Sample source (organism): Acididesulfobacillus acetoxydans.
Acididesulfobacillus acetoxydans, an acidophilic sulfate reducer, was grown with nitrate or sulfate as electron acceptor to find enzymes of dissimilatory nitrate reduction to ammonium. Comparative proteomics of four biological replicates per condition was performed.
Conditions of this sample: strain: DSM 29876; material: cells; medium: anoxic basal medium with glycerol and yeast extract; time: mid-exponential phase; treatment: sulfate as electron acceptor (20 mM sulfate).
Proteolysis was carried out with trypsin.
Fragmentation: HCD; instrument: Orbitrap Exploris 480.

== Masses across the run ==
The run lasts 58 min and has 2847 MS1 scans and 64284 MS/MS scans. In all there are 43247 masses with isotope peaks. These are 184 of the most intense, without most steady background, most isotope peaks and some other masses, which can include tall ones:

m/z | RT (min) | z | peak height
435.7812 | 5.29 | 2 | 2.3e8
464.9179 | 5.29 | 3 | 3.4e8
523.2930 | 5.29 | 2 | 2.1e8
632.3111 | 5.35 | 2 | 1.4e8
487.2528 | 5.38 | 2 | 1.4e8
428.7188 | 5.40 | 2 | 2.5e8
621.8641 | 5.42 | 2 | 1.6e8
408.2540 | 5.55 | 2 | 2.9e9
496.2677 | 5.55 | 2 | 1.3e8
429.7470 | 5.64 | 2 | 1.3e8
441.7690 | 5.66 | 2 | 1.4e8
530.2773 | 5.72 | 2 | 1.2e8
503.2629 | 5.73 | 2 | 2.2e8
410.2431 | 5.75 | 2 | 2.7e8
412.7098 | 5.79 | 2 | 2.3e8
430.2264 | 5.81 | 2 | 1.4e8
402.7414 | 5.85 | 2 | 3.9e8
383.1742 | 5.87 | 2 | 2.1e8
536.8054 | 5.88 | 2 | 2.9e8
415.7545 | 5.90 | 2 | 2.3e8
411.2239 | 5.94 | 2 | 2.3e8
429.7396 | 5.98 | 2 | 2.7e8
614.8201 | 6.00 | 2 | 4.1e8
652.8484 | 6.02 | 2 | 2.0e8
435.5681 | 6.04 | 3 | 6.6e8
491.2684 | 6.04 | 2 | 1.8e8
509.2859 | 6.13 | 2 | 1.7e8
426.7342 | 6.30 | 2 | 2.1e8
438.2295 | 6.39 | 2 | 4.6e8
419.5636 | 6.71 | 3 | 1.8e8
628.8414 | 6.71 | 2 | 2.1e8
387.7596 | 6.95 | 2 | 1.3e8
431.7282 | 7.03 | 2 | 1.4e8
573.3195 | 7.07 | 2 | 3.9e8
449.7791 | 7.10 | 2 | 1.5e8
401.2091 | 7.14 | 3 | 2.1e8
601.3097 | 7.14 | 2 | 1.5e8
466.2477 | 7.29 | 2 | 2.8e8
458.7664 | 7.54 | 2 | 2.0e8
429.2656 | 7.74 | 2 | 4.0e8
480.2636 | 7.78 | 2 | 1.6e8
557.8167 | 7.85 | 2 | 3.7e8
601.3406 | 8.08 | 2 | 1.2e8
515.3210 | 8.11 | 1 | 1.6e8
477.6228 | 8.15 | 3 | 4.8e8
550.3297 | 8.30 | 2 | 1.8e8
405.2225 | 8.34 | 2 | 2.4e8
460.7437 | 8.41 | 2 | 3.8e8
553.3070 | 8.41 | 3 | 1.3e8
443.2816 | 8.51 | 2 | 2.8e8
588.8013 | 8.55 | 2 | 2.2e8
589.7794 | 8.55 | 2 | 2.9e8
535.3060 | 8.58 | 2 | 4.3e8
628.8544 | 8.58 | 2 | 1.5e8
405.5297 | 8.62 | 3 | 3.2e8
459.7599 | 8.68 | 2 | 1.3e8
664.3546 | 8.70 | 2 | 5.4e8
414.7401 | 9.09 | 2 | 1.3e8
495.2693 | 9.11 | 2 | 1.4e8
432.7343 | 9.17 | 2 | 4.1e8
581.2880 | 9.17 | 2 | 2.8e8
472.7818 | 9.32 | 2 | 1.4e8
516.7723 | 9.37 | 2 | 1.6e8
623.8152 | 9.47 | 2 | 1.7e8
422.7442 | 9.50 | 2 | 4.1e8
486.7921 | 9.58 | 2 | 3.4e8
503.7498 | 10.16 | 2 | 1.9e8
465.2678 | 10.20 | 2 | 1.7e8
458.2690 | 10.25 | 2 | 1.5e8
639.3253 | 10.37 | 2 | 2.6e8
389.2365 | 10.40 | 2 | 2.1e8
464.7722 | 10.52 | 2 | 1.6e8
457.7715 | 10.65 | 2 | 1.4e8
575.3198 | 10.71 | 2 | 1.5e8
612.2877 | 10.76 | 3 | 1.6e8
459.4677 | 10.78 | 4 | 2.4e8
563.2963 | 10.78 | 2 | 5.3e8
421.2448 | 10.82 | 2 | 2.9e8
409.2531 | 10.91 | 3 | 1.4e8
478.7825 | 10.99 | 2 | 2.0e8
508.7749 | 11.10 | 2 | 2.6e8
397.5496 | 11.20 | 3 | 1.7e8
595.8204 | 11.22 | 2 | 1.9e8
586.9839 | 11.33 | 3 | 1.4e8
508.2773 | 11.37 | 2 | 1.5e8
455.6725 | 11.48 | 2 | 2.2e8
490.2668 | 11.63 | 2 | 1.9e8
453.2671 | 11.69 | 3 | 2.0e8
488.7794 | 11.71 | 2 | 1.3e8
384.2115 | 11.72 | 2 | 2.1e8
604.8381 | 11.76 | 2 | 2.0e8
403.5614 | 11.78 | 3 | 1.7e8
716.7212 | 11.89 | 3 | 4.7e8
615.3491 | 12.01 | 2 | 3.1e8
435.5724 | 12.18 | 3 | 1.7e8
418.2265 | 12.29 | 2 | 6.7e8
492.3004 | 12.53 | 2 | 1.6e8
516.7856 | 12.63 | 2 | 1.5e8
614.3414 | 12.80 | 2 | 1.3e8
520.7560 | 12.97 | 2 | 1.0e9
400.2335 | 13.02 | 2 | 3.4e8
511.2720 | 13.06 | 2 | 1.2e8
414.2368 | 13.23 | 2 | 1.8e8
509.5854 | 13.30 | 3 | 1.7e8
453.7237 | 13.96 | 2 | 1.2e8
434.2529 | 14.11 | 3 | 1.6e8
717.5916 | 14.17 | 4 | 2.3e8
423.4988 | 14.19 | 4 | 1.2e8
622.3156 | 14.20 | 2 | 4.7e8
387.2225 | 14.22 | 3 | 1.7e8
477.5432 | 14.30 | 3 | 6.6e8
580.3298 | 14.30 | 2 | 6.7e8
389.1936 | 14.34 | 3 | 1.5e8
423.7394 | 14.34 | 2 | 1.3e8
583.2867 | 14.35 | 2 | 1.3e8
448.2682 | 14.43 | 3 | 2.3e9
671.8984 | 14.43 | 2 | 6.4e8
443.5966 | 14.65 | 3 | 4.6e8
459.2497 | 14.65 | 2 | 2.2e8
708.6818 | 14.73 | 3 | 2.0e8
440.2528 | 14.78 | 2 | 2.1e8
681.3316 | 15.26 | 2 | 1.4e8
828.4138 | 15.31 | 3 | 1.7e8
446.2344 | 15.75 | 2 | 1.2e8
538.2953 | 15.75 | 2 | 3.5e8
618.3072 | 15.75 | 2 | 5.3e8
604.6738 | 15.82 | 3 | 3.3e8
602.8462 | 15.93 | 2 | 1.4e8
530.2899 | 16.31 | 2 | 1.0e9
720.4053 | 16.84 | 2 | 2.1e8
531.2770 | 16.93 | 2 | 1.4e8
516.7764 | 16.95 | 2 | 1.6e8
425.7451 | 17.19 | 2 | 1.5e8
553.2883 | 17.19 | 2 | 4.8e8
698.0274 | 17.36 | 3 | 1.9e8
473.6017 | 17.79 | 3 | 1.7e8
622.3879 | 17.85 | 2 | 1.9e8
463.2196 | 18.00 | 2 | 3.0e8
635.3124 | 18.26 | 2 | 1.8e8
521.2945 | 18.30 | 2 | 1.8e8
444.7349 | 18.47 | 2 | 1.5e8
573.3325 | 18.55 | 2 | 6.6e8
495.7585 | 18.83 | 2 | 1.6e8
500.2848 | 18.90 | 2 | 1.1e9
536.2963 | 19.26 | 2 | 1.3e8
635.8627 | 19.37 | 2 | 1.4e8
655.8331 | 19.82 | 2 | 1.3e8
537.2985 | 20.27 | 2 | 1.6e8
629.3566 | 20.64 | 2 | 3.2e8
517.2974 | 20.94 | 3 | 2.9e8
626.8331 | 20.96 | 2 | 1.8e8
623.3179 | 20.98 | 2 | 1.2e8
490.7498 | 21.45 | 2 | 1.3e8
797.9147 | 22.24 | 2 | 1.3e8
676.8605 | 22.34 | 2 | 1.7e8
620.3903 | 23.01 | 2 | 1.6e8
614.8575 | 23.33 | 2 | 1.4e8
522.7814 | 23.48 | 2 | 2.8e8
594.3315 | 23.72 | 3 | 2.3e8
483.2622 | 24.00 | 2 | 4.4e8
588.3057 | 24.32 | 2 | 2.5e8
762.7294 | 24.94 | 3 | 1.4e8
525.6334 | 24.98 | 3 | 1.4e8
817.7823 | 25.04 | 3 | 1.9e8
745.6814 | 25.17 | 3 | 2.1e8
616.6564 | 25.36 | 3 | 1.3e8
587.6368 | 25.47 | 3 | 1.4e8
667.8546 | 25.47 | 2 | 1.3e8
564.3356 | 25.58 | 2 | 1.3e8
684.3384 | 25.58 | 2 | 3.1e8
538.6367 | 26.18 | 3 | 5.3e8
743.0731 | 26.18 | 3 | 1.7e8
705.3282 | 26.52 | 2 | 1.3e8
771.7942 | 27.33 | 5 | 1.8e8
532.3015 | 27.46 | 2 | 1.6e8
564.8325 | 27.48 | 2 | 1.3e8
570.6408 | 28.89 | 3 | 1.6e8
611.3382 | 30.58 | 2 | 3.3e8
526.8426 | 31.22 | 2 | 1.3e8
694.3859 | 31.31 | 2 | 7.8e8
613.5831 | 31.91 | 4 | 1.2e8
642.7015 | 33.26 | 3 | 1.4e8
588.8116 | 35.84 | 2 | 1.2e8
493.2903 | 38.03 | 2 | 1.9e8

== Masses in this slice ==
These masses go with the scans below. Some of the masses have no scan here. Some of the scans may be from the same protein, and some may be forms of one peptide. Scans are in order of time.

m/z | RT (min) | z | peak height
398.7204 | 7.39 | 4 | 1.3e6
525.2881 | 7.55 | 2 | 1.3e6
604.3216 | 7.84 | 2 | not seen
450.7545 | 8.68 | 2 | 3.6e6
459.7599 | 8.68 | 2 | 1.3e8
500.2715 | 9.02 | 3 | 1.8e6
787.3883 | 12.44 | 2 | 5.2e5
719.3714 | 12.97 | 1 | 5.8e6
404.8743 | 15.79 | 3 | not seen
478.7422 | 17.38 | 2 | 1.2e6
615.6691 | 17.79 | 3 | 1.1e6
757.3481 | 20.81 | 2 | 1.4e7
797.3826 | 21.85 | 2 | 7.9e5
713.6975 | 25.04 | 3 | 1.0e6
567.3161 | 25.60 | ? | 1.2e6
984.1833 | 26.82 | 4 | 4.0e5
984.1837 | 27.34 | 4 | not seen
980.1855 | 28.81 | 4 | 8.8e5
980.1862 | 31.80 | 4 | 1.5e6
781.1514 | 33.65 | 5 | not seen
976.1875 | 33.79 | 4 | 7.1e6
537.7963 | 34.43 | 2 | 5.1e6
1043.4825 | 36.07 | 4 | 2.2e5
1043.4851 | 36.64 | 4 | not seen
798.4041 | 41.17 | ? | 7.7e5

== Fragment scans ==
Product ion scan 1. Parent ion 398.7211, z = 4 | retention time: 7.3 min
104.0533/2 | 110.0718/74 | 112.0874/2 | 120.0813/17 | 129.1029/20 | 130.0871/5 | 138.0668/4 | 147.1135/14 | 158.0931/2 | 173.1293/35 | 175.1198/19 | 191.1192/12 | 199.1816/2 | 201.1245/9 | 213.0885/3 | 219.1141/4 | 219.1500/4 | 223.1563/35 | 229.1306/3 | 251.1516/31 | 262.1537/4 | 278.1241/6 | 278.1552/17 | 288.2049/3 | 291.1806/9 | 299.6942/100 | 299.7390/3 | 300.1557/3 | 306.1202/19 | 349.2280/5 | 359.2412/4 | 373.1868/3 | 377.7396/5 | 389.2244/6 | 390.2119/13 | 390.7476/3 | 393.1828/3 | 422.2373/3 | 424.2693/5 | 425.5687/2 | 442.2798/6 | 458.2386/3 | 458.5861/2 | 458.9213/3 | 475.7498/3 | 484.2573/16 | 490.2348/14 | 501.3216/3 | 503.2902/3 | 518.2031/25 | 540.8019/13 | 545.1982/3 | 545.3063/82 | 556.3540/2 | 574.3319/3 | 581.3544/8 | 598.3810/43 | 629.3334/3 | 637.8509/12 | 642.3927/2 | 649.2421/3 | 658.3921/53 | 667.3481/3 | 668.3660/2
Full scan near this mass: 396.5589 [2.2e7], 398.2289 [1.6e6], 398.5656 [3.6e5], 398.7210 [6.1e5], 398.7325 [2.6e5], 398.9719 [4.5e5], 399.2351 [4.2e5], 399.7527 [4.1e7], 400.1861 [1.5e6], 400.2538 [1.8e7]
Suggested sequence: AFVSNKKNEALQSR (prob. 0.90)
Ions assigned: y1 (175.12); y2 (262.15); y3 (390.21); y4 (503.29); y5 (574.33); y11++ (637.85); y11+++ (425.57); y12+++ (458.59); b2 (219.11); y1-NH3 (158.09); y3-NH3 (373.19); b6-H2O (629.33); a2 (191.12); Imm-R-NH3 (112.09); Imm-F (120.08); y12+++ 13C (458.92)

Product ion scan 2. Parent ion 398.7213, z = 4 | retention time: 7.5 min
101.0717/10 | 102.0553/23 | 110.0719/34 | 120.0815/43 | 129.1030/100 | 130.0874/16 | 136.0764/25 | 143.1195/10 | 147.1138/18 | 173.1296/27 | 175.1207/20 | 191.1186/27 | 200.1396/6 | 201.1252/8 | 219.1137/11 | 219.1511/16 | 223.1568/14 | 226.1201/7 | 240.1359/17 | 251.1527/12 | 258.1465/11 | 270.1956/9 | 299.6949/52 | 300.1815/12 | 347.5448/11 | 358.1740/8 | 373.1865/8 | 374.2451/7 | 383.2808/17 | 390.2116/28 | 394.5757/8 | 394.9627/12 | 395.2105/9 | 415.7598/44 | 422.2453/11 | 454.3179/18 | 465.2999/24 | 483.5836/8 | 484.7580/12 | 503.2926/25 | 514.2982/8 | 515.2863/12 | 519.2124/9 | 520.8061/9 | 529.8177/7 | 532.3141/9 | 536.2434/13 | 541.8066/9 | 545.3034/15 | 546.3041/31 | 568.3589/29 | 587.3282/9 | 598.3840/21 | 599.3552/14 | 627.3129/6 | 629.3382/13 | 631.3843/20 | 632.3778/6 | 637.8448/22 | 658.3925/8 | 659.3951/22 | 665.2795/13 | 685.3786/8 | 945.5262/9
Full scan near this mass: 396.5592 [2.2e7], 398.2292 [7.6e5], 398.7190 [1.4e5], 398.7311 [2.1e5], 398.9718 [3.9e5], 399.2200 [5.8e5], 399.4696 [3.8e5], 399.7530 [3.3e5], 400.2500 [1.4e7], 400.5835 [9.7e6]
Same precursor as scan 1 and at about the same time. The peaks in common include scan 1's b2, y1, y3, y4 and y11++.
Suggested sequence: AFVSNKKNEALQSR (prob. 0.90)
Ions assigned: y1 (175.12); y3 (390.21); y4 (503.29); y8 (945.53); y11++ (637.84); b2 (219.11); y3-NH3 (373.19); b6-H2O (629.34); a2 (191.12); Imm-Q (101.07); Imm-E (102.06); Imm-F (120.08)

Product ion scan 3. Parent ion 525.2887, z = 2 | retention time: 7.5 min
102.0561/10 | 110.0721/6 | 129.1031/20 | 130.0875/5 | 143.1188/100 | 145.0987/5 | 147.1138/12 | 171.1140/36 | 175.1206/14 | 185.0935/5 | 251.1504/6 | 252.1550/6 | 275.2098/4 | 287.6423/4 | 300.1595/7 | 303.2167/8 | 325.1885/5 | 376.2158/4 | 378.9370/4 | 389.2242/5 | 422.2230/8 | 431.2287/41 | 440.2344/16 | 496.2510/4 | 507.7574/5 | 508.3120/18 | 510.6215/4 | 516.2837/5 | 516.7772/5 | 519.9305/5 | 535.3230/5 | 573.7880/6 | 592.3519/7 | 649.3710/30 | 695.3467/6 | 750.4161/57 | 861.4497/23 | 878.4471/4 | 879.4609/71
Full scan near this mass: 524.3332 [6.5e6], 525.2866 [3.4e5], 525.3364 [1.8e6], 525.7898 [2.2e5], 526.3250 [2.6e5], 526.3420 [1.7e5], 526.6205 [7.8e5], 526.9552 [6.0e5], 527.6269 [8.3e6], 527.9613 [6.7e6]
Suggested sequence: GIETGGPYKK (prob. 0.99)
Ions assigned: y1 (147.11); y2 (275.21); y4 (535.32); y5 (592.35); y6 (649.37); y6++ (325.19); y7 (750.42); y8 (879.46); y8++ (440.23); b2 (171.11); b3 (300.16); y1-H2O (129.10); y1-NH3 (130.09); y8-H2O (861.45); y8-H2O++ (431.23); a2 (143.12); parent-H2O++ (516.28); parent-NH3++ (516.78); Imm-E (102.06)

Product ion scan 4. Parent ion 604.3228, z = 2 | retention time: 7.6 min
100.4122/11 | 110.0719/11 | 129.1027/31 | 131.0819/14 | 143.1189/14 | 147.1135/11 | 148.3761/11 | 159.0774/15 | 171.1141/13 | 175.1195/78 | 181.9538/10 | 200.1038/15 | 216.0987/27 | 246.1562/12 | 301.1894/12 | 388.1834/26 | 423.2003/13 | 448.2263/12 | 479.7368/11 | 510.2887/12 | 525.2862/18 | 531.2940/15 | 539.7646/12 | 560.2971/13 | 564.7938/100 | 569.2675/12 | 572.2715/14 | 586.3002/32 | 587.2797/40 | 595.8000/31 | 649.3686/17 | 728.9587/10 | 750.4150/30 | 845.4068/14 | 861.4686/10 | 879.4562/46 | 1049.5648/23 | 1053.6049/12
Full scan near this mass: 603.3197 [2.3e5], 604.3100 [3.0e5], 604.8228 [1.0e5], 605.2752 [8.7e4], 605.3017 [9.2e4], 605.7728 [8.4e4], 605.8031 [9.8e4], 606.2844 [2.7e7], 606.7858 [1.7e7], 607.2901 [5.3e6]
Relative to scan 3, the neutral mass is about 158.07 Da heavier. Shared peaks include that scan's y1, y6, y7 and y8.
Suggested sequence: SAGIETGGPYKK (prob. 0.99)
Ions assigned: y1 (147.11); y6 (649.37); y7 (750.42); y8 (879.46); y10 (1049.56); y10++ (525.29); b2 (159.08); b3 (216.10); y1-H2O (129.10); a2 (131.08)

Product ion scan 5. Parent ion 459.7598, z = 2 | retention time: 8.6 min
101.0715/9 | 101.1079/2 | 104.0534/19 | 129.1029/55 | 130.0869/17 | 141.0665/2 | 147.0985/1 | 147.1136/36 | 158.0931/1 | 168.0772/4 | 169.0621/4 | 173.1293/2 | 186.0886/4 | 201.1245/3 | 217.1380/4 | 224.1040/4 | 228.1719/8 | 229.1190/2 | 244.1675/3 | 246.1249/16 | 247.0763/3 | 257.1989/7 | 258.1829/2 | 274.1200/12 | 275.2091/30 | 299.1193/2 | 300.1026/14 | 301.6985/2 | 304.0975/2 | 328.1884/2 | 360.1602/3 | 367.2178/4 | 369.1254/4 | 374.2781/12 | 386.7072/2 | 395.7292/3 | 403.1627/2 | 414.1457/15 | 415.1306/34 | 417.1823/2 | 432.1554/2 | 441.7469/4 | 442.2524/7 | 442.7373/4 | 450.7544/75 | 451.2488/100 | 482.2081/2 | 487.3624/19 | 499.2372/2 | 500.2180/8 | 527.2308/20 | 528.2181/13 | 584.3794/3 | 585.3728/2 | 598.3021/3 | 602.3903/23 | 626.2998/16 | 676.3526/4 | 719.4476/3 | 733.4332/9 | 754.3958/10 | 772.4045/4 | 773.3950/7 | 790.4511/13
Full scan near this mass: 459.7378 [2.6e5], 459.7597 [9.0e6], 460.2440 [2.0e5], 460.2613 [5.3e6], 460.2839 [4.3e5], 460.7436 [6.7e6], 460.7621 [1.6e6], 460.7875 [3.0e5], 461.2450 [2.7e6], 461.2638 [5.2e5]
Suggested sequence: QGMDLVKK (prob. 0.99)
Ions assigned: y1 (147.11); y2 (275.21); y3 (374.28); y4 (487.36); y5 (602.39); y5++ (301.70); y6 (733.43); y6++ (367.22); y7 (790.45); y7++ (395.73); b2 (186.09); b4 (432.16); b7 (772.40); b7++ (386.71); y1-H2O (129.10); y1-NH3 (130.09); y2-H2O (257.20); y2-NH3 (258.18); y5-H2O (584.38); b2-H2O (168.08); b2-NH3 (169.06); b3-H2O (299.12); b3-NH3 (300.10); b4-H2O (414.15); b4-NH3 (415.13); b5-H2O (527.23); b5-NH3 (528.22); b6-H2O (626.30); b7-H2O (754.40); a1 (101.07); a2 (158.09); parent-H2O++ (450.75); parent-NH3++ (451.25); internal DL-CO (201.12); internal VK (228.17); internal DL (229.12); internal MD (247.08); internal GMD (304.10); internal DLV (328.19); internal MDL (360.16); internal GMDL (417.18); Imm-K (101.11); Imm-M (104.05)

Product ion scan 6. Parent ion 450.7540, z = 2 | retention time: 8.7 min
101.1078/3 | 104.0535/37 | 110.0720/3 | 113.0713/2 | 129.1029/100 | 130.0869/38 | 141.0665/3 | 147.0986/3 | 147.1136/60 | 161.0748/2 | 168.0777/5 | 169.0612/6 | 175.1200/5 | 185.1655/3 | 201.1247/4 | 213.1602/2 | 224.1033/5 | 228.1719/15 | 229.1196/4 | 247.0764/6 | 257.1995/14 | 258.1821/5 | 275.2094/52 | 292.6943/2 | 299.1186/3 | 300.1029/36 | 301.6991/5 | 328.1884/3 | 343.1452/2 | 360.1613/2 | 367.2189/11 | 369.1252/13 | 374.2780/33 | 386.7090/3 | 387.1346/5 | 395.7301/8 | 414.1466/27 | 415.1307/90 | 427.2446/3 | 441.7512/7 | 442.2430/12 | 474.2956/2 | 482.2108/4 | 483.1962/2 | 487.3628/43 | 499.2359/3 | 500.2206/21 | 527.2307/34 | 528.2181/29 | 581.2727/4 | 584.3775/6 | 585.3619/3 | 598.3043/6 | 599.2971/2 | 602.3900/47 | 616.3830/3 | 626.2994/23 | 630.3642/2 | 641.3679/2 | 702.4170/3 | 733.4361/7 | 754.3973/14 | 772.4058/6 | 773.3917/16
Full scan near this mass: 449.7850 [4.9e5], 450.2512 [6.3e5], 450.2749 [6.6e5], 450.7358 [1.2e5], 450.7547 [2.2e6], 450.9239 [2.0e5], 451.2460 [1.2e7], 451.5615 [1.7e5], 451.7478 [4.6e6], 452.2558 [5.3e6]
Suggested sequence: no reliable match

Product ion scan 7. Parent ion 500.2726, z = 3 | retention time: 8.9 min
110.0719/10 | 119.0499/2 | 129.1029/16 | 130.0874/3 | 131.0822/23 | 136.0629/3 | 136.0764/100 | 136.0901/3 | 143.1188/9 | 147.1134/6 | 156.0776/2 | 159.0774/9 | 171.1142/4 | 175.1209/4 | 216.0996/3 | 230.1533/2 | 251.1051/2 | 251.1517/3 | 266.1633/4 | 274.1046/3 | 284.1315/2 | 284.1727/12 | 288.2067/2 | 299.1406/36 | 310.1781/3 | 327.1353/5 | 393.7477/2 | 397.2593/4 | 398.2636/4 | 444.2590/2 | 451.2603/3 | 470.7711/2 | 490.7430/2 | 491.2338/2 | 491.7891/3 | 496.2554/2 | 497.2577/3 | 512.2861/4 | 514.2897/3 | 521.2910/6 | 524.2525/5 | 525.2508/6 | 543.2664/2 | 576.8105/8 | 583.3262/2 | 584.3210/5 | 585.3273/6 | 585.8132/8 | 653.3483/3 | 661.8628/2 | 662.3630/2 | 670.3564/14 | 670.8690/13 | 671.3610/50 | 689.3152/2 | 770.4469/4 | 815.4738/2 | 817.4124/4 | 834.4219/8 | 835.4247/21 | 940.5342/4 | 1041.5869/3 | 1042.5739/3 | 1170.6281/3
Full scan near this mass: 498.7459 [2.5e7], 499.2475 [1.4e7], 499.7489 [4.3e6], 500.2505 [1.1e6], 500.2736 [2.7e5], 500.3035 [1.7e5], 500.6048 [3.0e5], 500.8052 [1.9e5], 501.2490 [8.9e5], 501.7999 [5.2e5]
Compared with scan 4, the neutral mass is about 291.16 Da heavier. The peaks in common include scan 4's b2, b3 and y1. Shifted by that mass, divided by the ion's charge: scan 4's y6 to 940.53 (y8 here), y7 to 1041.59 (y9 here), y8 to 1170.63 (y10 here), y10++ to 670.87 (y12++ here).
Suggested sequence: SAGIETGGPYKKYK (prob. 0.99)
Ions assigned: y1 (147.11); y2 (310.18); y8 (940.53); y8++ (470.77); y9 (1041.59); y9++ (521.29); y10 (1170.63); y10++ (585.81); y12++ (670.87); b2 (159.08); b3 (216.10); y1-H2O (129.10); y1-NH3 (130.09); y9-H2O++ (512.29); y10-H2O++ (576.81); y12-H2O++ (661.86); y12-NH3++ (662.36); a2 (131.08); internal GI-CO (143.12); internal GI (171.11); internal YKKY (583.33); Imm-Y (136.08)

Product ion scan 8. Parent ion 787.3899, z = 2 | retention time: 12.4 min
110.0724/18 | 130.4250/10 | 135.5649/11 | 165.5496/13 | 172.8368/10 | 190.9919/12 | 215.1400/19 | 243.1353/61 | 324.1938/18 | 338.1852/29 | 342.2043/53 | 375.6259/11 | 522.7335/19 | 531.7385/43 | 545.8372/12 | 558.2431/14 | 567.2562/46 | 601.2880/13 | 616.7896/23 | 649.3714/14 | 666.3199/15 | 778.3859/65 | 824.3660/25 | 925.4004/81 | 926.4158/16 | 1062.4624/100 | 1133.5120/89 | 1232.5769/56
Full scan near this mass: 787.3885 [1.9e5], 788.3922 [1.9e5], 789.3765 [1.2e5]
Suggested sequence: ELVVAHTNENEYR (prob. 0.99)
Ions assigned: y2 (338.19); y6 (824.37); y7 (925.40); y8 (1062.46); y8++ (531.74); y9 (1133.51); y9++ (567.26); y10 (1232.58); y10++ (616.79); y11++ (666.32); b2 (243.14); b3 (342.20); b6 (649.37); y8-H2O++ (522.73); y9-H2O++ (558.24); b3-H2O (324.19); a2 (215.14); parent-H2O++ (778.39); Imm-H (110.07)

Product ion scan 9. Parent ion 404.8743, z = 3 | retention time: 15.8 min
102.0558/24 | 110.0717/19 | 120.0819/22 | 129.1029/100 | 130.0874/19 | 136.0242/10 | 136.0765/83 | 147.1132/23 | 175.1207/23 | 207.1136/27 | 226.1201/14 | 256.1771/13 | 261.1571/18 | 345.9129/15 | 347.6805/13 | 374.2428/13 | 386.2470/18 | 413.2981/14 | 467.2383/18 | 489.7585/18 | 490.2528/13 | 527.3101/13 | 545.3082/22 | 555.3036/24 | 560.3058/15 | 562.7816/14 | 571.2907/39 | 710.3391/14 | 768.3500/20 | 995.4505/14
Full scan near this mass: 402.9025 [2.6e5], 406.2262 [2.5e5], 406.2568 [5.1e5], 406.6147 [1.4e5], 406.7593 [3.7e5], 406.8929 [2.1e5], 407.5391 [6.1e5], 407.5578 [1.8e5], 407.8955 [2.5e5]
Suggested sequence: AYRFDGELNK (prob. 0.99)
Ions assigned: y1 (147.11); y2 (261.16); y3 (374.24); y5 (560.31); y8++ (489.76); y9++ (571.29); b6 (710.34); y1-H2O (129.10); y1-NH3 (130.09); y9-NH3++ (562.78); a2 (207.11); Imm-E (102.06); Imm-F (120.08); Imm-Y (136.08)

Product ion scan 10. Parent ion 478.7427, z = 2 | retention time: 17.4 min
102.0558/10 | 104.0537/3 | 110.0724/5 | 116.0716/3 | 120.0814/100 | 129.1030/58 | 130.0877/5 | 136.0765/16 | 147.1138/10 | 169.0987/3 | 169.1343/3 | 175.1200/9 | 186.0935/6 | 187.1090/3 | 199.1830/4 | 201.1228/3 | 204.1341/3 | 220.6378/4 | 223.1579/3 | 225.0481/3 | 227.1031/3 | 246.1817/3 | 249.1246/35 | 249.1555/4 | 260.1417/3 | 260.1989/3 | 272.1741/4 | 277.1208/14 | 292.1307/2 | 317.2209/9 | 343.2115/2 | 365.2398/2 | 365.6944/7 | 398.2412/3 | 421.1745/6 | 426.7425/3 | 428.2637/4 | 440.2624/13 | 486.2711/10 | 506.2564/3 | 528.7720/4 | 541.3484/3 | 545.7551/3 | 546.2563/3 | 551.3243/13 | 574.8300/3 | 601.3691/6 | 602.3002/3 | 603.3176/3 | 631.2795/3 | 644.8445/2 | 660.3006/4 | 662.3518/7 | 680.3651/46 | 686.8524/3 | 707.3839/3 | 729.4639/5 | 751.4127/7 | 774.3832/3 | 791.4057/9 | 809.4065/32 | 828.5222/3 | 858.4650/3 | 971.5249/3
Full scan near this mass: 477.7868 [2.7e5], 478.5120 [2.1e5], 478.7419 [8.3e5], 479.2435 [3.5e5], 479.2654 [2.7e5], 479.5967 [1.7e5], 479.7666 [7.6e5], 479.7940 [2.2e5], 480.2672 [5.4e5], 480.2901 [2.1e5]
Suggested sequence: FEEAYGIK (prob. 0.99)
Ions assigned: y1 (147.11); y2 (260.20); y3 (317.22); y5 (551.32); y6 (680.37); y7 (809.41); b2 (277.12); y1-H2O (129.10); y1-NH3 (130.09); y6-H2O (662.35); y7-H2O (791.41); a2 (249.12); internal AYG (292.13); internal EAYG (421.17); Imm-E (102.06); Imm-F (120.08); Imm-Y (136.08)

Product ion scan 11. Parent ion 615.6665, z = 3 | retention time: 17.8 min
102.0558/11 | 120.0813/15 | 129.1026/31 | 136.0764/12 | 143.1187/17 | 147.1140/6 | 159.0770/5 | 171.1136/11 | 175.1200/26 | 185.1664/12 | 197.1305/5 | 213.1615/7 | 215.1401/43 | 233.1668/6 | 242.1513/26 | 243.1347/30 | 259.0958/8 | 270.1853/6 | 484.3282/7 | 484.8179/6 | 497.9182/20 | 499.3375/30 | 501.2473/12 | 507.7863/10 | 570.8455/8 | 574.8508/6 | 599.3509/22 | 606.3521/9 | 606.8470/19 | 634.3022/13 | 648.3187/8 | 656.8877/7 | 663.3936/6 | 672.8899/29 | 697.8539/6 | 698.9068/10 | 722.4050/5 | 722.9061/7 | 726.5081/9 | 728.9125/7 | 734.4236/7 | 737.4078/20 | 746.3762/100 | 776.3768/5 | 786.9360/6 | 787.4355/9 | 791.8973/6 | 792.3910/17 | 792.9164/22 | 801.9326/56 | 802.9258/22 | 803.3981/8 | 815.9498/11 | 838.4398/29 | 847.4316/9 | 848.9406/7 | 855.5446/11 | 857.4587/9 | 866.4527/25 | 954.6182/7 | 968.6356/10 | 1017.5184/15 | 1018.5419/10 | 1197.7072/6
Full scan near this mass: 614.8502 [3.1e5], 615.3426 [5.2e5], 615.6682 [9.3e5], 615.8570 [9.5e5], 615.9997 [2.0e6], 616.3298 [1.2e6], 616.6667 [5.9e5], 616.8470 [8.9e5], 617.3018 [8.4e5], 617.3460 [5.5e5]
Suggested sequence: LEEEFGGEVEKVPVKR (prob. 0.99)
Ions assigned: y1 (175.12); y4 (499.34); y6 (726.51); y7 (855.54); y8 (954.62); y10++ (570.85); y11 (1197.71); y11++ (599.35); y12++ (672.89); y13++ (737.41); y14++ (801.93); y15++ (866.45); b2 (243.13); y14-H2O++ (792.92); y15-H2O++ (857.46); a2 (215.14); Imm-E (102.06); Imm-F (120.08)

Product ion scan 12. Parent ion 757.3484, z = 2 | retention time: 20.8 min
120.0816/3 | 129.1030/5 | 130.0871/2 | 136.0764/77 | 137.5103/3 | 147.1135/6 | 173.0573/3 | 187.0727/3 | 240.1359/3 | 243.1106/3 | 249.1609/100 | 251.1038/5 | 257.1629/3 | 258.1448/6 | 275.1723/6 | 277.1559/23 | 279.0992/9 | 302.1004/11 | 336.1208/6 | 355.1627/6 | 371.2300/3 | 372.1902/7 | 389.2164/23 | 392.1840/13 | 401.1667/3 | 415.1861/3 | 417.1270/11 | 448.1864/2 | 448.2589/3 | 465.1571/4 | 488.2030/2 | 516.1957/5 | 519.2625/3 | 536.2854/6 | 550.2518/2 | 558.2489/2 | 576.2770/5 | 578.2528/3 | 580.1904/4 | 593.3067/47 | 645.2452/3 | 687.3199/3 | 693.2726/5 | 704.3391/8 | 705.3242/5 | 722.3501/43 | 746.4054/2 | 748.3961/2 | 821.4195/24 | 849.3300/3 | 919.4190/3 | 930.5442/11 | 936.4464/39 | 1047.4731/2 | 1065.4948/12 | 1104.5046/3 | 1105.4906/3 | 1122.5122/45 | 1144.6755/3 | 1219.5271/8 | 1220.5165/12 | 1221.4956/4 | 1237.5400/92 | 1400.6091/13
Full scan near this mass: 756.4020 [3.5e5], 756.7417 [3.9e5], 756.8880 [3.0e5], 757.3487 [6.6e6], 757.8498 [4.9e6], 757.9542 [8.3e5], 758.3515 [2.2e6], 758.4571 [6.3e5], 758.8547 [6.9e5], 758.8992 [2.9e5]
Suggested sequence: LYDGEDVEGFNQK (prob. 0.99)
Ions assigned: y1 (147.11); y2 (275.17); y3 (389.22); y4 (536.29); y5 (593.31); y6 (722.35); y7 (821.42); y8 (936.45); y9 (1065.49); y10 (1122.51); y11 (1237.54); y12 (1400.61); b2 (277.16); b3 (392.18); b5 (578.25); b6 (693.27); y1-H2O (129.10); y1-NH3 (130.09); y2-H2O (257.16); y2-NH3 (258.14); y3-NH3 (372.19); y4-NH3 (519.26); y5-NH3 (576.28); y6-H2O (704.34); y6-NH3 (705.32); y8-NH3 (919.42); y9-H2O (1047.47); y10-H2O (1104.50); y10-NH3 (1105.49); y11-H2O (1219.53); y11-NH3 (1220.52); a2 (249.16); a5 (550.25); internal DG (173.06); internal GE (187.07); internal NQ (243.11); internal YD-CO (251.10); internal YD (279.10); internal DGE (302.10); internal YDG (336.12); internal GEDV (401.17); internal DGED (417.13); internal EGFN (448.19); Imm-F (120.08); Imm-Y (136.08)
Likely interfering peptide: EKITIPASKVPGFK/2 at m/z 757.96, with b3 (371.23); y4 (448.26); y9 (930.54); y11 (1144.68)

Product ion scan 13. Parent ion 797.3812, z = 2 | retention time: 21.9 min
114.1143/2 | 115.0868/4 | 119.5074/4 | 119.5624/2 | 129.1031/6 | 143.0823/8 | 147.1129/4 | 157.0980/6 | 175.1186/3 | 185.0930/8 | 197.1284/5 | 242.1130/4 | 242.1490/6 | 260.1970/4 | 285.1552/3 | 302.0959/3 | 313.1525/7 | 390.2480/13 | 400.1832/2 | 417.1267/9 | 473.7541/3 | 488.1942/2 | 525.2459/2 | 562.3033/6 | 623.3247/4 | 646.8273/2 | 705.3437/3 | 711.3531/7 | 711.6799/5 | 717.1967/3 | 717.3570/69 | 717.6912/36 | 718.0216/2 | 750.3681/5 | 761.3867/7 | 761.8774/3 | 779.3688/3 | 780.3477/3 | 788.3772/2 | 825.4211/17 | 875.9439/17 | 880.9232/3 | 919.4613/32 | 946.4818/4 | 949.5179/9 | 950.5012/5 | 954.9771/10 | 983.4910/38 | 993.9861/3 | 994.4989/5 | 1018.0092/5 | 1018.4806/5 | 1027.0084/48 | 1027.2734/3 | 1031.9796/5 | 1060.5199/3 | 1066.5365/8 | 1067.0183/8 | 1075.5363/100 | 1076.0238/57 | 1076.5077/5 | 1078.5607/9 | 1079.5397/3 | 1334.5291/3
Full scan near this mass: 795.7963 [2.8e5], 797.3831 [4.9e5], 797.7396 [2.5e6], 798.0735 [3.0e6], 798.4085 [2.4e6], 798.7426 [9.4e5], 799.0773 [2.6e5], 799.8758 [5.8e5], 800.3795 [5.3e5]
Suggested sequence: DGEDVEGFNQKDLK (prob. 0.50)
Ions assigned: y1 (147.11); y2 (260.20); y8 (949.52); y9 (1078.56); y11++ (646.83); y12++ (711.35); b3 (302.10); b4 (417.13); b12 (1334.53); y1-H2O (129.10); parent-H2O++ (788.38)

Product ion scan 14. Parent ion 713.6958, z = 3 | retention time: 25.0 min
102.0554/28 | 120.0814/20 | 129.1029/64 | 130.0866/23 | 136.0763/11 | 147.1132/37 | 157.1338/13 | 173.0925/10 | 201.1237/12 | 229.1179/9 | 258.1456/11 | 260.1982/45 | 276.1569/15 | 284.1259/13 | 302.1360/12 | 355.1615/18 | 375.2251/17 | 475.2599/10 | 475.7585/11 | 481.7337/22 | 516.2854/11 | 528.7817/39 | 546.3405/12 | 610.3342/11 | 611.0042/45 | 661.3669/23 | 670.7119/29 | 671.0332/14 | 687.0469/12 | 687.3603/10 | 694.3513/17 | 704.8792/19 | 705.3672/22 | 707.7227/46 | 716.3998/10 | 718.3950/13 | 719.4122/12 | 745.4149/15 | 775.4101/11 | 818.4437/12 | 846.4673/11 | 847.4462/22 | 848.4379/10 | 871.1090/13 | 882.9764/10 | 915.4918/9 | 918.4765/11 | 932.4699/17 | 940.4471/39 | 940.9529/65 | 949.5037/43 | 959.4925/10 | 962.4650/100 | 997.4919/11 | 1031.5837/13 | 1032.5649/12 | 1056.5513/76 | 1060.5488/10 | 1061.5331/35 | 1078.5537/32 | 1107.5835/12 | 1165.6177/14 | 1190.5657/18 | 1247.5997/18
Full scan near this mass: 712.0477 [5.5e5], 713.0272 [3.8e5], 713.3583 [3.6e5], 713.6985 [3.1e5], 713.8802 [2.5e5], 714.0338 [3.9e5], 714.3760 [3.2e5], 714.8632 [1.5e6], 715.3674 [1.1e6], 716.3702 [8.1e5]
Suggested sequence: LRLYDGEDVEGFNQKDLK (prob. 0.99)
Ions assigned: y1 (147.11); y2 (260.20); y3 (375.23); y6 (745.41); y8 (949.50); y8++ (475.26); y9 (1078.55); b4 (546.34); b5 (661.37); b6 (718.40); b7 (847.45); b8 (962.47); b8++ (481.73); b9 (1061.53); b10 (1190.57); b11 (1247.60); b16++ (940.45); y1-H2O (129.10); y1-NH3 (130.09); y9-H2O (1060.55); internal VE-CO (201.12); internal VE (229.12); Imm-E (102.06); Imm-F (120.08); Imm-Y (136.08); y8++ 13C (475.76); b16++ 13C (940.95)

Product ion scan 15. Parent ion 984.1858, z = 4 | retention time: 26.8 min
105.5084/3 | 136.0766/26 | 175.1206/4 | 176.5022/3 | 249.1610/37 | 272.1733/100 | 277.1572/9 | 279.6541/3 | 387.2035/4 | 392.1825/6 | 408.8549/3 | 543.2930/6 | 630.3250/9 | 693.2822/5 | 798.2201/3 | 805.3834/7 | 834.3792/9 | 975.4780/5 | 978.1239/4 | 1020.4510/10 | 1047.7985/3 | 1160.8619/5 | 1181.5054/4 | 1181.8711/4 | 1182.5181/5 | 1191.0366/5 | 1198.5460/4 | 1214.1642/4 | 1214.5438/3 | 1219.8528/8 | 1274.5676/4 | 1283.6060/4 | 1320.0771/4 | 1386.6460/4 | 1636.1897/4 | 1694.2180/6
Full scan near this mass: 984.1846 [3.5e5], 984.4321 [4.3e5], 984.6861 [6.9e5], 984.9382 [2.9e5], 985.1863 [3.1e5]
Against scan 12, the neutral mass is about 2420.03 Da heavier. Shared peaks include scan 12's b2, b3 and b6.
Suggested sequence: LYDGEDVEGFNQKDLKDLM[+15.9949]QEGDEEGEGM[+15.9949]SGVDPR (prob. 0.90)
Ions assigned: y1 (175.12); y2 (272.17); y3 (387.20); y5 (543.29); y6 (630.33); y8 (834.38); y10 (1020.45); y32+++ (1181.51); y33+++ (1219.85); b2 (277.16); b3 (392.18); b6 (693.28); y12-CH4SO (1214.54); b23-NH3++ (1320.08); a2 (249.16); Imm-Y (136.08)

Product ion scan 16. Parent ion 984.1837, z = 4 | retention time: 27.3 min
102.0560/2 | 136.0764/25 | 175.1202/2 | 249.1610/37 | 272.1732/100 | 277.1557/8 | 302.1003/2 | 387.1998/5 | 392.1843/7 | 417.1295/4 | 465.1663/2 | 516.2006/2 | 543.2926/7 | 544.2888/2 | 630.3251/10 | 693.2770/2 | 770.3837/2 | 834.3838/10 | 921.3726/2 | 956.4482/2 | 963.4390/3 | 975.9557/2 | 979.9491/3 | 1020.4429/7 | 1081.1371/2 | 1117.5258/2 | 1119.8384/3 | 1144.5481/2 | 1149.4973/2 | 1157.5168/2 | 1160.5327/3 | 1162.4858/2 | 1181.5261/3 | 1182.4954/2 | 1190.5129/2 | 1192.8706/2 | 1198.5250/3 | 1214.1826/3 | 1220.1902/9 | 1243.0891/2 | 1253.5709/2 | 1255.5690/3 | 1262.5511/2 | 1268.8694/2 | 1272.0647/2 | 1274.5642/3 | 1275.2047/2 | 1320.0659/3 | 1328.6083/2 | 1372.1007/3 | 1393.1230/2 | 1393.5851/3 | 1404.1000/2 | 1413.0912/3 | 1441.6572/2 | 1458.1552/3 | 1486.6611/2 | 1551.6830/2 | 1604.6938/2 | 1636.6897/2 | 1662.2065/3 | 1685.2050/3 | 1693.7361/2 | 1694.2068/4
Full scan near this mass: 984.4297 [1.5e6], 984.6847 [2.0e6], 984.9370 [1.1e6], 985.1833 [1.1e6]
Same precursor as scan 15. The peaks in common include that scan's y1, y2, y3, y5, y6, y8, y10 and y32+++.
Suggested sequence: LYDGEDVEGFNQKDLKDLM[+15.9949]QEGDEEGEGM[+15.9949]SGVDPR (prob. 0.90)
Ions assigned: y1 (175.12); y2 (272.17); y3 (387.20); y5 (543.29); y6 (630.33); y8 (834.38); y9 (963.44); y10 (1020.44); y11 (1149.50); y13 (1393.59); y21++ (1162.49); y29+++ (1081.14); y32+++ (1181.53); b2 (277.16); b3 (392.18); b6 (693.28); b8 (921.37); b23++ (1328.61); b24++ (1393.12); y8-CH4SO (770.38); y10-CH4SO (956.45); b22-NH3++ (1262.55); b23-NH3++ (1320.07); a2 (249.16); internal DGE (302.10); internal DGED (417.13); internal YDGE (465.17); Imm-E (102.06); Imm-Y (136.08)

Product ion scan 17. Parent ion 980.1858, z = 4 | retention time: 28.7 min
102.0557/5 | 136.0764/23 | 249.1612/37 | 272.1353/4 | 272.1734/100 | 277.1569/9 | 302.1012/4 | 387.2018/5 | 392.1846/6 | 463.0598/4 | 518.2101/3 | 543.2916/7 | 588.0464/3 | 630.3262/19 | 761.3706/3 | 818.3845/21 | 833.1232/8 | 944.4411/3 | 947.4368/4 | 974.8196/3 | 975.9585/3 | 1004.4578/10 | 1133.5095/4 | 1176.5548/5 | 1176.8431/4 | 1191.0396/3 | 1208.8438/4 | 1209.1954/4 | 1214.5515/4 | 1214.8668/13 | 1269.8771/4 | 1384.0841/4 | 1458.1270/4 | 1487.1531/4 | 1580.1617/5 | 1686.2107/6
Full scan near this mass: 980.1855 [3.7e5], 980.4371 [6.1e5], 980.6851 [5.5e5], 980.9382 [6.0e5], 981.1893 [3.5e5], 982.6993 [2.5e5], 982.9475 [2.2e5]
Relative to scan 16, the neutral mass is about 15.99 Da lighter. The peaks in common include that scan's b2, b3, y2, y3, y5 and y6. Shifted by that mass: scan 16's y8 to 818.38, y9 to 947.44, y10 to 1004.46, y11 to 1133.51.
Suggested sequence: LYDGEDVEGFNQKDLKDLM[+15.9949]QEGDEEGEGMSGVDPR (prob. 0.90)
Ions assigned: y2 (272.17); y3 (387.20); y5 (543.29); y6 (630.33); y7 (761.37); y8 (818.38); y9 (947.44); y10 (1004.46); y11 (1133.51); b2 (277.16); b3 (392.18); a2 (249.16); internal DGE (302.10); Imm-E (102.06); Imm-Y (136.08)

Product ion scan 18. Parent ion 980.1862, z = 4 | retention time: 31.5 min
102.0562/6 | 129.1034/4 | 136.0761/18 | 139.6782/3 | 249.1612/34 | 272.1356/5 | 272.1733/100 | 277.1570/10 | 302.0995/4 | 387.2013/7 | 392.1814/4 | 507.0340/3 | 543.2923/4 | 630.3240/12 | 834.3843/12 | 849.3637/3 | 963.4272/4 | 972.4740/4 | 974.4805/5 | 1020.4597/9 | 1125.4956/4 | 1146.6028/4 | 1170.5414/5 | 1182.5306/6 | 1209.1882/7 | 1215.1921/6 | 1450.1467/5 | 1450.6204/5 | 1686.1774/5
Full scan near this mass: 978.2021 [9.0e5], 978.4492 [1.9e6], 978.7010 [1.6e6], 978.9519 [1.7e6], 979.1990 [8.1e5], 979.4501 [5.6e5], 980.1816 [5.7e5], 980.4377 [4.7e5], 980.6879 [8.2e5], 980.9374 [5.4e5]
The same precursor as scan 17, but 3 min later. A modification may sit on another residue here, which would move the fragments between the two sites. Recurring here: that scan's b2, b3, y2, y3, y5 and y6.
Suggested sequence: LYDGEDVEGFNQKDLKDLMQEGDEEGEGM[+15.9949]SGVDPR (prob. 0.90)
Ions assigned: y2 (272.17); y3 (387.20); y5 (543.29); y6 (630.32); y8 (834.38); y9 (963.43); b2 (277.16); b3 (392.18); a2 (249.16); internal DGE (302.10); Imm-E (102.06); Imm-Y (136.08)

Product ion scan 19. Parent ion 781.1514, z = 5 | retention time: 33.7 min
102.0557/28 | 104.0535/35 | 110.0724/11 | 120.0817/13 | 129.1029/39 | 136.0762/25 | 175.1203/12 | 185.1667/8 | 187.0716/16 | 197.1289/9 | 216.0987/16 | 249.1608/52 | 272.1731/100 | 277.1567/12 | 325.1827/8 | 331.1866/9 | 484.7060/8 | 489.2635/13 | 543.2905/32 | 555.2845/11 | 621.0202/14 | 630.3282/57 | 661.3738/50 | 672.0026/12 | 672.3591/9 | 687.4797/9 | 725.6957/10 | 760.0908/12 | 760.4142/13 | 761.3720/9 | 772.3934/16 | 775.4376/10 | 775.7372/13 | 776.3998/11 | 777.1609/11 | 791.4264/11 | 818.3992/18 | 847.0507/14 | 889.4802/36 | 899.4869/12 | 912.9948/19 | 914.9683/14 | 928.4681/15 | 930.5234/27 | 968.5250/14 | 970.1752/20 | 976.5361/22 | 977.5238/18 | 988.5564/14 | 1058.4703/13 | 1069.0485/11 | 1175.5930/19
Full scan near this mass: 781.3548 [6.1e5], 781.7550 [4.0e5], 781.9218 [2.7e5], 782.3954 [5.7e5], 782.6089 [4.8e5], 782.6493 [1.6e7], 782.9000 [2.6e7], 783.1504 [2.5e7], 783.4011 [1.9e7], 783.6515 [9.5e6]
Compared with scan 17, this peptide measures about 15.99 Da lighter. The peaks in common include scan 17's b2, y2, y5, y6, y7 and y8.
Suggested sequence: LYDGEDVEGFNQKDLKDLMQEGDEEGEGMSGVDPR (prob. 0.60)
Ions assigned: y1 (175.12); y2 (272.17); y5 (543.29); y6 (630.33); y7 (761.37); y8 (818.40); b2 (277.16); a2 (249.16); Imm-E (102.06); Imm-M (104.05); Imm-F (120.08); Imm-Y (136.08)

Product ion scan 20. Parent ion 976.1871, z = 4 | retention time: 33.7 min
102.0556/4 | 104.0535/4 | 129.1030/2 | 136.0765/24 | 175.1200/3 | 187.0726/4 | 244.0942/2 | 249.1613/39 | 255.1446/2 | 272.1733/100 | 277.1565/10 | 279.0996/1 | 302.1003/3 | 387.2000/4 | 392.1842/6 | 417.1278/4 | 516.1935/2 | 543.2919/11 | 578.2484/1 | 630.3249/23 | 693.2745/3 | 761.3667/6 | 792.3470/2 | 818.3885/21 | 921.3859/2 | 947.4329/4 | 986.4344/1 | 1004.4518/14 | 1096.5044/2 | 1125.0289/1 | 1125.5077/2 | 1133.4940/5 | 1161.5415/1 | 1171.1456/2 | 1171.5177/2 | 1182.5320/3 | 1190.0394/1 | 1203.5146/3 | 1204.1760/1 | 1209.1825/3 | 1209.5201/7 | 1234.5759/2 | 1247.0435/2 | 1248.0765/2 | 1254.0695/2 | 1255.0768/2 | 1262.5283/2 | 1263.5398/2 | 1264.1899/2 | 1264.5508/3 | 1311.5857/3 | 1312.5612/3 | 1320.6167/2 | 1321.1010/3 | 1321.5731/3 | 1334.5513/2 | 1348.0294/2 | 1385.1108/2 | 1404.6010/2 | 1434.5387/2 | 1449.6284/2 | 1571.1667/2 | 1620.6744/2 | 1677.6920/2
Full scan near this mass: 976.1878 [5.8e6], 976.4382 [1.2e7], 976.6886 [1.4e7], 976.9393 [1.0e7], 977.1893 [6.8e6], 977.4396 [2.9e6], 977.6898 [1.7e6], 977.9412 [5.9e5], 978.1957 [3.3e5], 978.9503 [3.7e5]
Relative to scan 17, the neutral mass is about 15.99 Da lighter. The peaks in common include that scan's y3, y5, y6, y7, y8, y9, y10 and y11.
Suggested sequence: LYDGEDVEGFNQKDLKDLMQEGDEEGEGMSGVDPR (prob. 0.99)
Ions assigned: y1 (175.12); y2 (272.17); y3 (387.20); y5 (543.29); y6 (630.32); y7 (761.37); y8 (818.39); y9 (947.43); y10 (1004.45); y11 (1133.49); y12 (1262.53); y33+++ (1209.18); y34+++ (1263.54); b2 (277.16); b3 (392.18); b5 (578.25); b6 (693.27); b7 (792.35); b8 (921.39); b21++ (1234.58); b24++ (1385.11); b25++ (1449.63); y2-NH3 (255.14); y10-H2O (986.43); b20-NH3++ (1161.54); b22-H2O++ (1254.07); b23-H2O++ (1311.59); a2 (249.16); internal GE (187.07); internal GEG (244.09); internal YD (279.10); internal DGE (302.10); internal DGED (417.13); Imm-E (102.06); Imm-M (104.05); Imm-Y (136.08); y33+++ 13C (1209.52)

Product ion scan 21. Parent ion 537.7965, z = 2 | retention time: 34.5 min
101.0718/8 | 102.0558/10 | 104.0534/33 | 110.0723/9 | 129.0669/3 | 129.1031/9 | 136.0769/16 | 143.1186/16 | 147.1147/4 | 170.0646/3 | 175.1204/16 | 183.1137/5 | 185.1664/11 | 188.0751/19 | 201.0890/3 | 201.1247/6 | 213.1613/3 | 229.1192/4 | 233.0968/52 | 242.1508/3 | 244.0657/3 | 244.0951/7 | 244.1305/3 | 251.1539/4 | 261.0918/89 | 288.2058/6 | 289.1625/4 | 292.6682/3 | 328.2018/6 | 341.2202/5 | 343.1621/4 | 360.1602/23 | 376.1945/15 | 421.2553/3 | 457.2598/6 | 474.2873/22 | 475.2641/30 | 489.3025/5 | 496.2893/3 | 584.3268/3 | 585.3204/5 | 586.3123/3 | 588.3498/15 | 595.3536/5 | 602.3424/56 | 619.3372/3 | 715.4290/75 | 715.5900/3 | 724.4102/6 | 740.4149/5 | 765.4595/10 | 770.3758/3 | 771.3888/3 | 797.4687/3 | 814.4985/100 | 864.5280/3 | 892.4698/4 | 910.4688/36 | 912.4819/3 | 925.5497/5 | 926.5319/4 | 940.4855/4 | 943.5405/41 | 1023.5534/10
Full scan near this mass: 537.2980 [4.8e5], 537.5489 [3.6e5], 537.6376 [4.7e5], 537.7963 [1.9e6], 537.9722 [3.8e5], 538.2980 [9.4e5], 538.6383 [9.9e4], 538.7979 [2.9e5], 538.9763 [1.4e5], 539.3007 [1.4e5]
Suggested sequence: MEVIQWLR (prob. 0.99)
Ions assigned: y1 (175.12); y2 (288.21); y3 (474.29); y4 (602.34); y5 (715.43); y6 (814.50); y7 (943.54); b2 (261.09); b3 (360.16); y3-NH3 (457.26); y4-NH3 (585.32); y6-NH3 (797.47); a2 (233.10); internal VI-CO (185.17); internal EV-CO (201.12); internal VI (213.16); internal EV (229.12); internal IQ (242.15); internal VIQ (341.22); Imm-Q (101.07); Imm-E (102.06); Imm-M (104.05)
Likely interfering peptide: GLLHYVGAEVDQVYLDKVK/4 at m/z 537.30, with y1 (147.11); b4 (421.26); y4 (489.30); b5 (584.33); b7 (740.41); y6 (765.46); y7 (864.53)

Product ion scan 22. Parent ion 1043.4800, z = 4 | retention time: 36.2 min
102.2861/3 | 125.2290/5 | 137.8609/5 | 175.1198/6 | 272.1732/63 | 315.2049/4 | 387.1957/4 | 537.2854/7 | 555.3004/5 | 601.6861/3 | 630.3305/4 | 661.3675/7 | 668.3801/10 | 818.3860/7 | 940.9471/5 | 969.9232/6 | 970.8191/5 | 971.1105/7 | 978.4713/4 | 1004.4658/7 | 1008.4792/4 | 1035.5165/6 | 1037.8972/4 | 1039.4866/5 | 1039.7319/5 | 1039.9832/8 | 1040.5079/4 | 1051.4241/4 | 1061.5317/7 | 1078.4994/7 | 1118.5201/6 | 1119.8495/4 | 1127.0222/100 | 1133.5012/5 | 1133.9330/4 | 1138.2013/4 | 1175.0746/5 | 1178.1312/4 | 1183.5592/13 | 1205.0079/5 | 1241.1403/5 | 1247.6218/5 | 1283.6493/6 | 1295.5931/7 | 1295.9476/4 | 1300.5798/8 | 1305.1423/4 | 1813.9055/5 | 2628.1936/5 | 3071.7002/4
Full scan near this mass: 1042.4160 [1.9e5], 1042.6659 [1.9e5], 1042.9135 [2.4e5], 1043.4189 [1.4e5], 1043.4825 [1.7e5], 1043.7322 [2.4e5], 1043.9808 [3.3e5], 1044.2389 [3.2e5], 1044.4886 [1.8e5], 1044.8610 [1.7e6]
Compared with scan 20, the neutral mass is about 269.17 Da heavier. The peaks in common include that scan's y1, y2, y3, y6, y8, y10 and y11. Shifted by that mass: that scan's b3 to 661.37 (b5 here), b7 to 1061.53 (b9 here).
Suggested sequence: LRLYDGEDVEGFNQKDLKDLMQEGDEEGEGMSGVDPR (prob. 0.90)
Ions assigned: y1 (175.12); y2 (272.17); y3 (387.20); y6 (630.33); y8 (818.39); y10 (1004.47); y11 (1133.50); b5 (661.37); b9 (1061.53); b20++ (1175.07); b29+++ (1118.52); b35+++ (1300.58)

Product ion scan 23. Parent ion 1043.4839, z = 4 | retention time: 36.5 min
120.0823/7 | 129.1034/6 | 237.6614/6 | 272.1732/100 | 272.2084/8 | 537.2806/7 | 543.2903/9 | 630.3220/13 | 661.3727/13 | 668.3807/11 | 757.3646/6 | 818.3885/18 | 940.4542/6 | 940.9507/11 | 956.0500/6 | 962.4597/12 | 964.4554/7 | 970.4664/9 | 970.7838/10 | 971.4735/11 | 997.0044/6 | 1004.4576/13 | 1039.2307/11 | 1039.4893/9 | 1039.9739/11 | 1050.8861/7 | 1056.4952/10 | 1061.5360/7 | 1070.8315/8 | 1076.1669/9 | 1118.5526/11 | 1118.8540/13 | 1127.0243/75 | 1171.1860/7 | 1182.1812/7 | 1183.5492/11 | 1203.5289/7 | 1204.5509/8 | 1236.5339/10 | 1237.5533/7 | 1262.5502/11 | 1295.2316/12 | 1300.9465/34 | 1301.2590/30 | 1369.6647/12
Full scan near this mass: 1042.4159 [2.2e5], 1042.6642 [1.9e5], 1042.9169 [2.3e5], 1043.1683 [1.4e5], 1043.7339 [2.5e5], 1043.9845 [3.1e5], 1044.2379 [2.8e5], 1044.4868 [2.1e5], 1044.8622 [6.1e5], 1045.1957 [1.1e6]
The same precursor as scan 22 and at about the same time. Shared peaks include scan 22's b5, b9, y2, y6, y8 and y10.
Suggested sequence: LRLYDGEDVEGFNQKDLKDLMQEGDEEGEGMSGVDPR (prob. 0.90)
Ions assigned: y2 (272.17); y5 (543.29); y6 (630.32); y8 (818.39); y10 (1004.46); y12 (1262.55); y35+++ (1301.26); b5 (661.37); b8 (962.46); b9 (1061.54); b16++ (940.45); b17++ (997.00); b19++ (1118.55); b25+++ (970.47); b27+++ (1056.50); parent-NH3++++ (1039.23); Imm-F (120.08); b16++ 13C (940.95); parent-NH3++++ 13C (1039.49)

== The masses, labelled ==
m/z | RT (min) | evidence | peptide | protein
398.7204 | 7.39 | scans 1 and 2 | AFVSNKKNEALQSR | PrkA serine protein kinase C-terminal domain (A0A8S0XBH5)
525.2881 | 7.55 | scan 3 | GIETGGPYKK | PrkA serine protein kinase C-terminal domain (A0A8S0XBH5)
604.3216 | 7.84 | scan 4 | SAGIETGGPYKK | PrkA serine protein kinase C-terminal domain (A0A8S0XBH5)
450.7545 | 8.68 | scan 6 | unlabelled | -
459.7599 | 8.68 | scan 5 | QGMDLVKK | PrkA serine protein kinase C-terminal domain (A0A8S0XBH5)
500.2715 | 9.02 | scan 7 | SAGIETGGPYKKYK | PrkA serine protein kinase C-terminal domain (A0A8S0XBH5)
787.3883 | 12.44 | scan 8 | ELVVAHTNENEYR | PrkA serine protein kinase C-terminal domain (A0A8S0XBH5)
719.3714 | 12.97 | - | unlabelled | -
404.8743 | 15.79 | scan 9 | AYRFDGELNK | PrkA serine protein kinase C-terminal domain (A0A8S0XBH5)
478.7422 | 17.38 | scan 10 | FEEAYGIK | PrkA serine protein kinase C-terminal domain (A0A8S0XBH5)
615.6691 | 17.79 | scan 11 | LEEEFGGEVEKVPVKR | PrkA serine protein kinase C-terminal domain (A0A8S0XBH5)
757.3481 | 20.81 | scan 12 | LYDGEDVEGFNQK | PrkA serine protein kinase C-terminal domain (A0A8S0XBH5)
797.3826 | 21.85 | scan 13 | DGEDVEGFNQKDLK (only a guess) | PrkA serine protein kinase C-terminal domain (A0A8S0XBH5), if the peptide is right
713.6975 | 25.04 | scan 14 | LRLYDGEDVEGFNQKDLK | PrkA serine protein kinase C-terminal domain (A0A8S0XBH5)
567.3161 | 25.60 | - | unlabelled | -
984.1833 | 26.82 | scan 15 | LYDGEDVEGFNQKDLKDLM[+15.9949]QEGDEEGEGM[+15.9949]SGVDPR | PrkA serine protein kinase C-terminal domain (A0A8S0XBH5)
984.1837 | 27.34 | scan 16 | LYDGEDVEGFNQKDLKDLM[+15.9949]QEGDEEGEGM[+15.9949]SGVDPR | PrkA serine protein kinase C-terminal domain (A0A8S0XBH5)
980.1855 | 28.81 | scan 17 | LYDGEDVEGFNQKDLKDLM[+15.9949]QEGDEEGEGMSGVDPR | PrkA serine protein kinase C-terminal domain (A0A8S0XBH5)
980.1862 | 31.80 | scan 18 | LYDGEDVEGFNQKDLKDLMQEGDEEGEGM[+15.9949]SGVDPR | PrkA serine protein kinase C-terminal domain (A0A8S0XBH5)
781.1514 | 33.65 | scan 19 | LYDGEDVEGFNQKDLKDLMQEGDEEGEGMSGVDPR (uncertain) | PrkA serine protein kinase C-terminal domain (A0A8S0XBH5), if the peptide is right
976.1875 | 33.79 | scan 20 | LYDGEDVEGFNQKDLKDLMQEGDEEGEGMSGVDPR | PrkA serine protein kinase C-terminal domain (A0A8S0XBH5)
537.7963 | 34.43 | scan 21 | MEVIQWLR | PrkA serine protein kinase C-terminal domain (A0A8S0XBH5)
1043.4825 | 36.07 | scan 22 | LRLYDGEDVEGFNQKDLKDLMQEGDEEGEGMSGVDPR | PrkA serine protein kinase C-terminal domain (A0A8S0XBH5)
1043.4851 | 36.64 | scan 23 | LRLYDGEDVEGFNQKDLKDLMQEGDEEGEGMSGVDPR | PrkA serine protein kinase C-terminal domain (A0A8S0XBH5)
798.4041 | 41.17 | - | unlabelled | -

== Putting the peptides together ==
- Scans 1, 2, 3, 4, 5, 7, 8, 9, 10, 11, 12, 14, 15, 16, 17, 18, 20, 21, 22 and 23: 14 peptides of PrkA serine protein kinase C-terminal domain (DEACI_1900, A0A8S0XBH5). These scans cover residues 1-8, 50-63, 154-161, 174-189, 236-245, 288-314 and 370-414 of its 633 residues. Scans 13 and 19 may belong here too.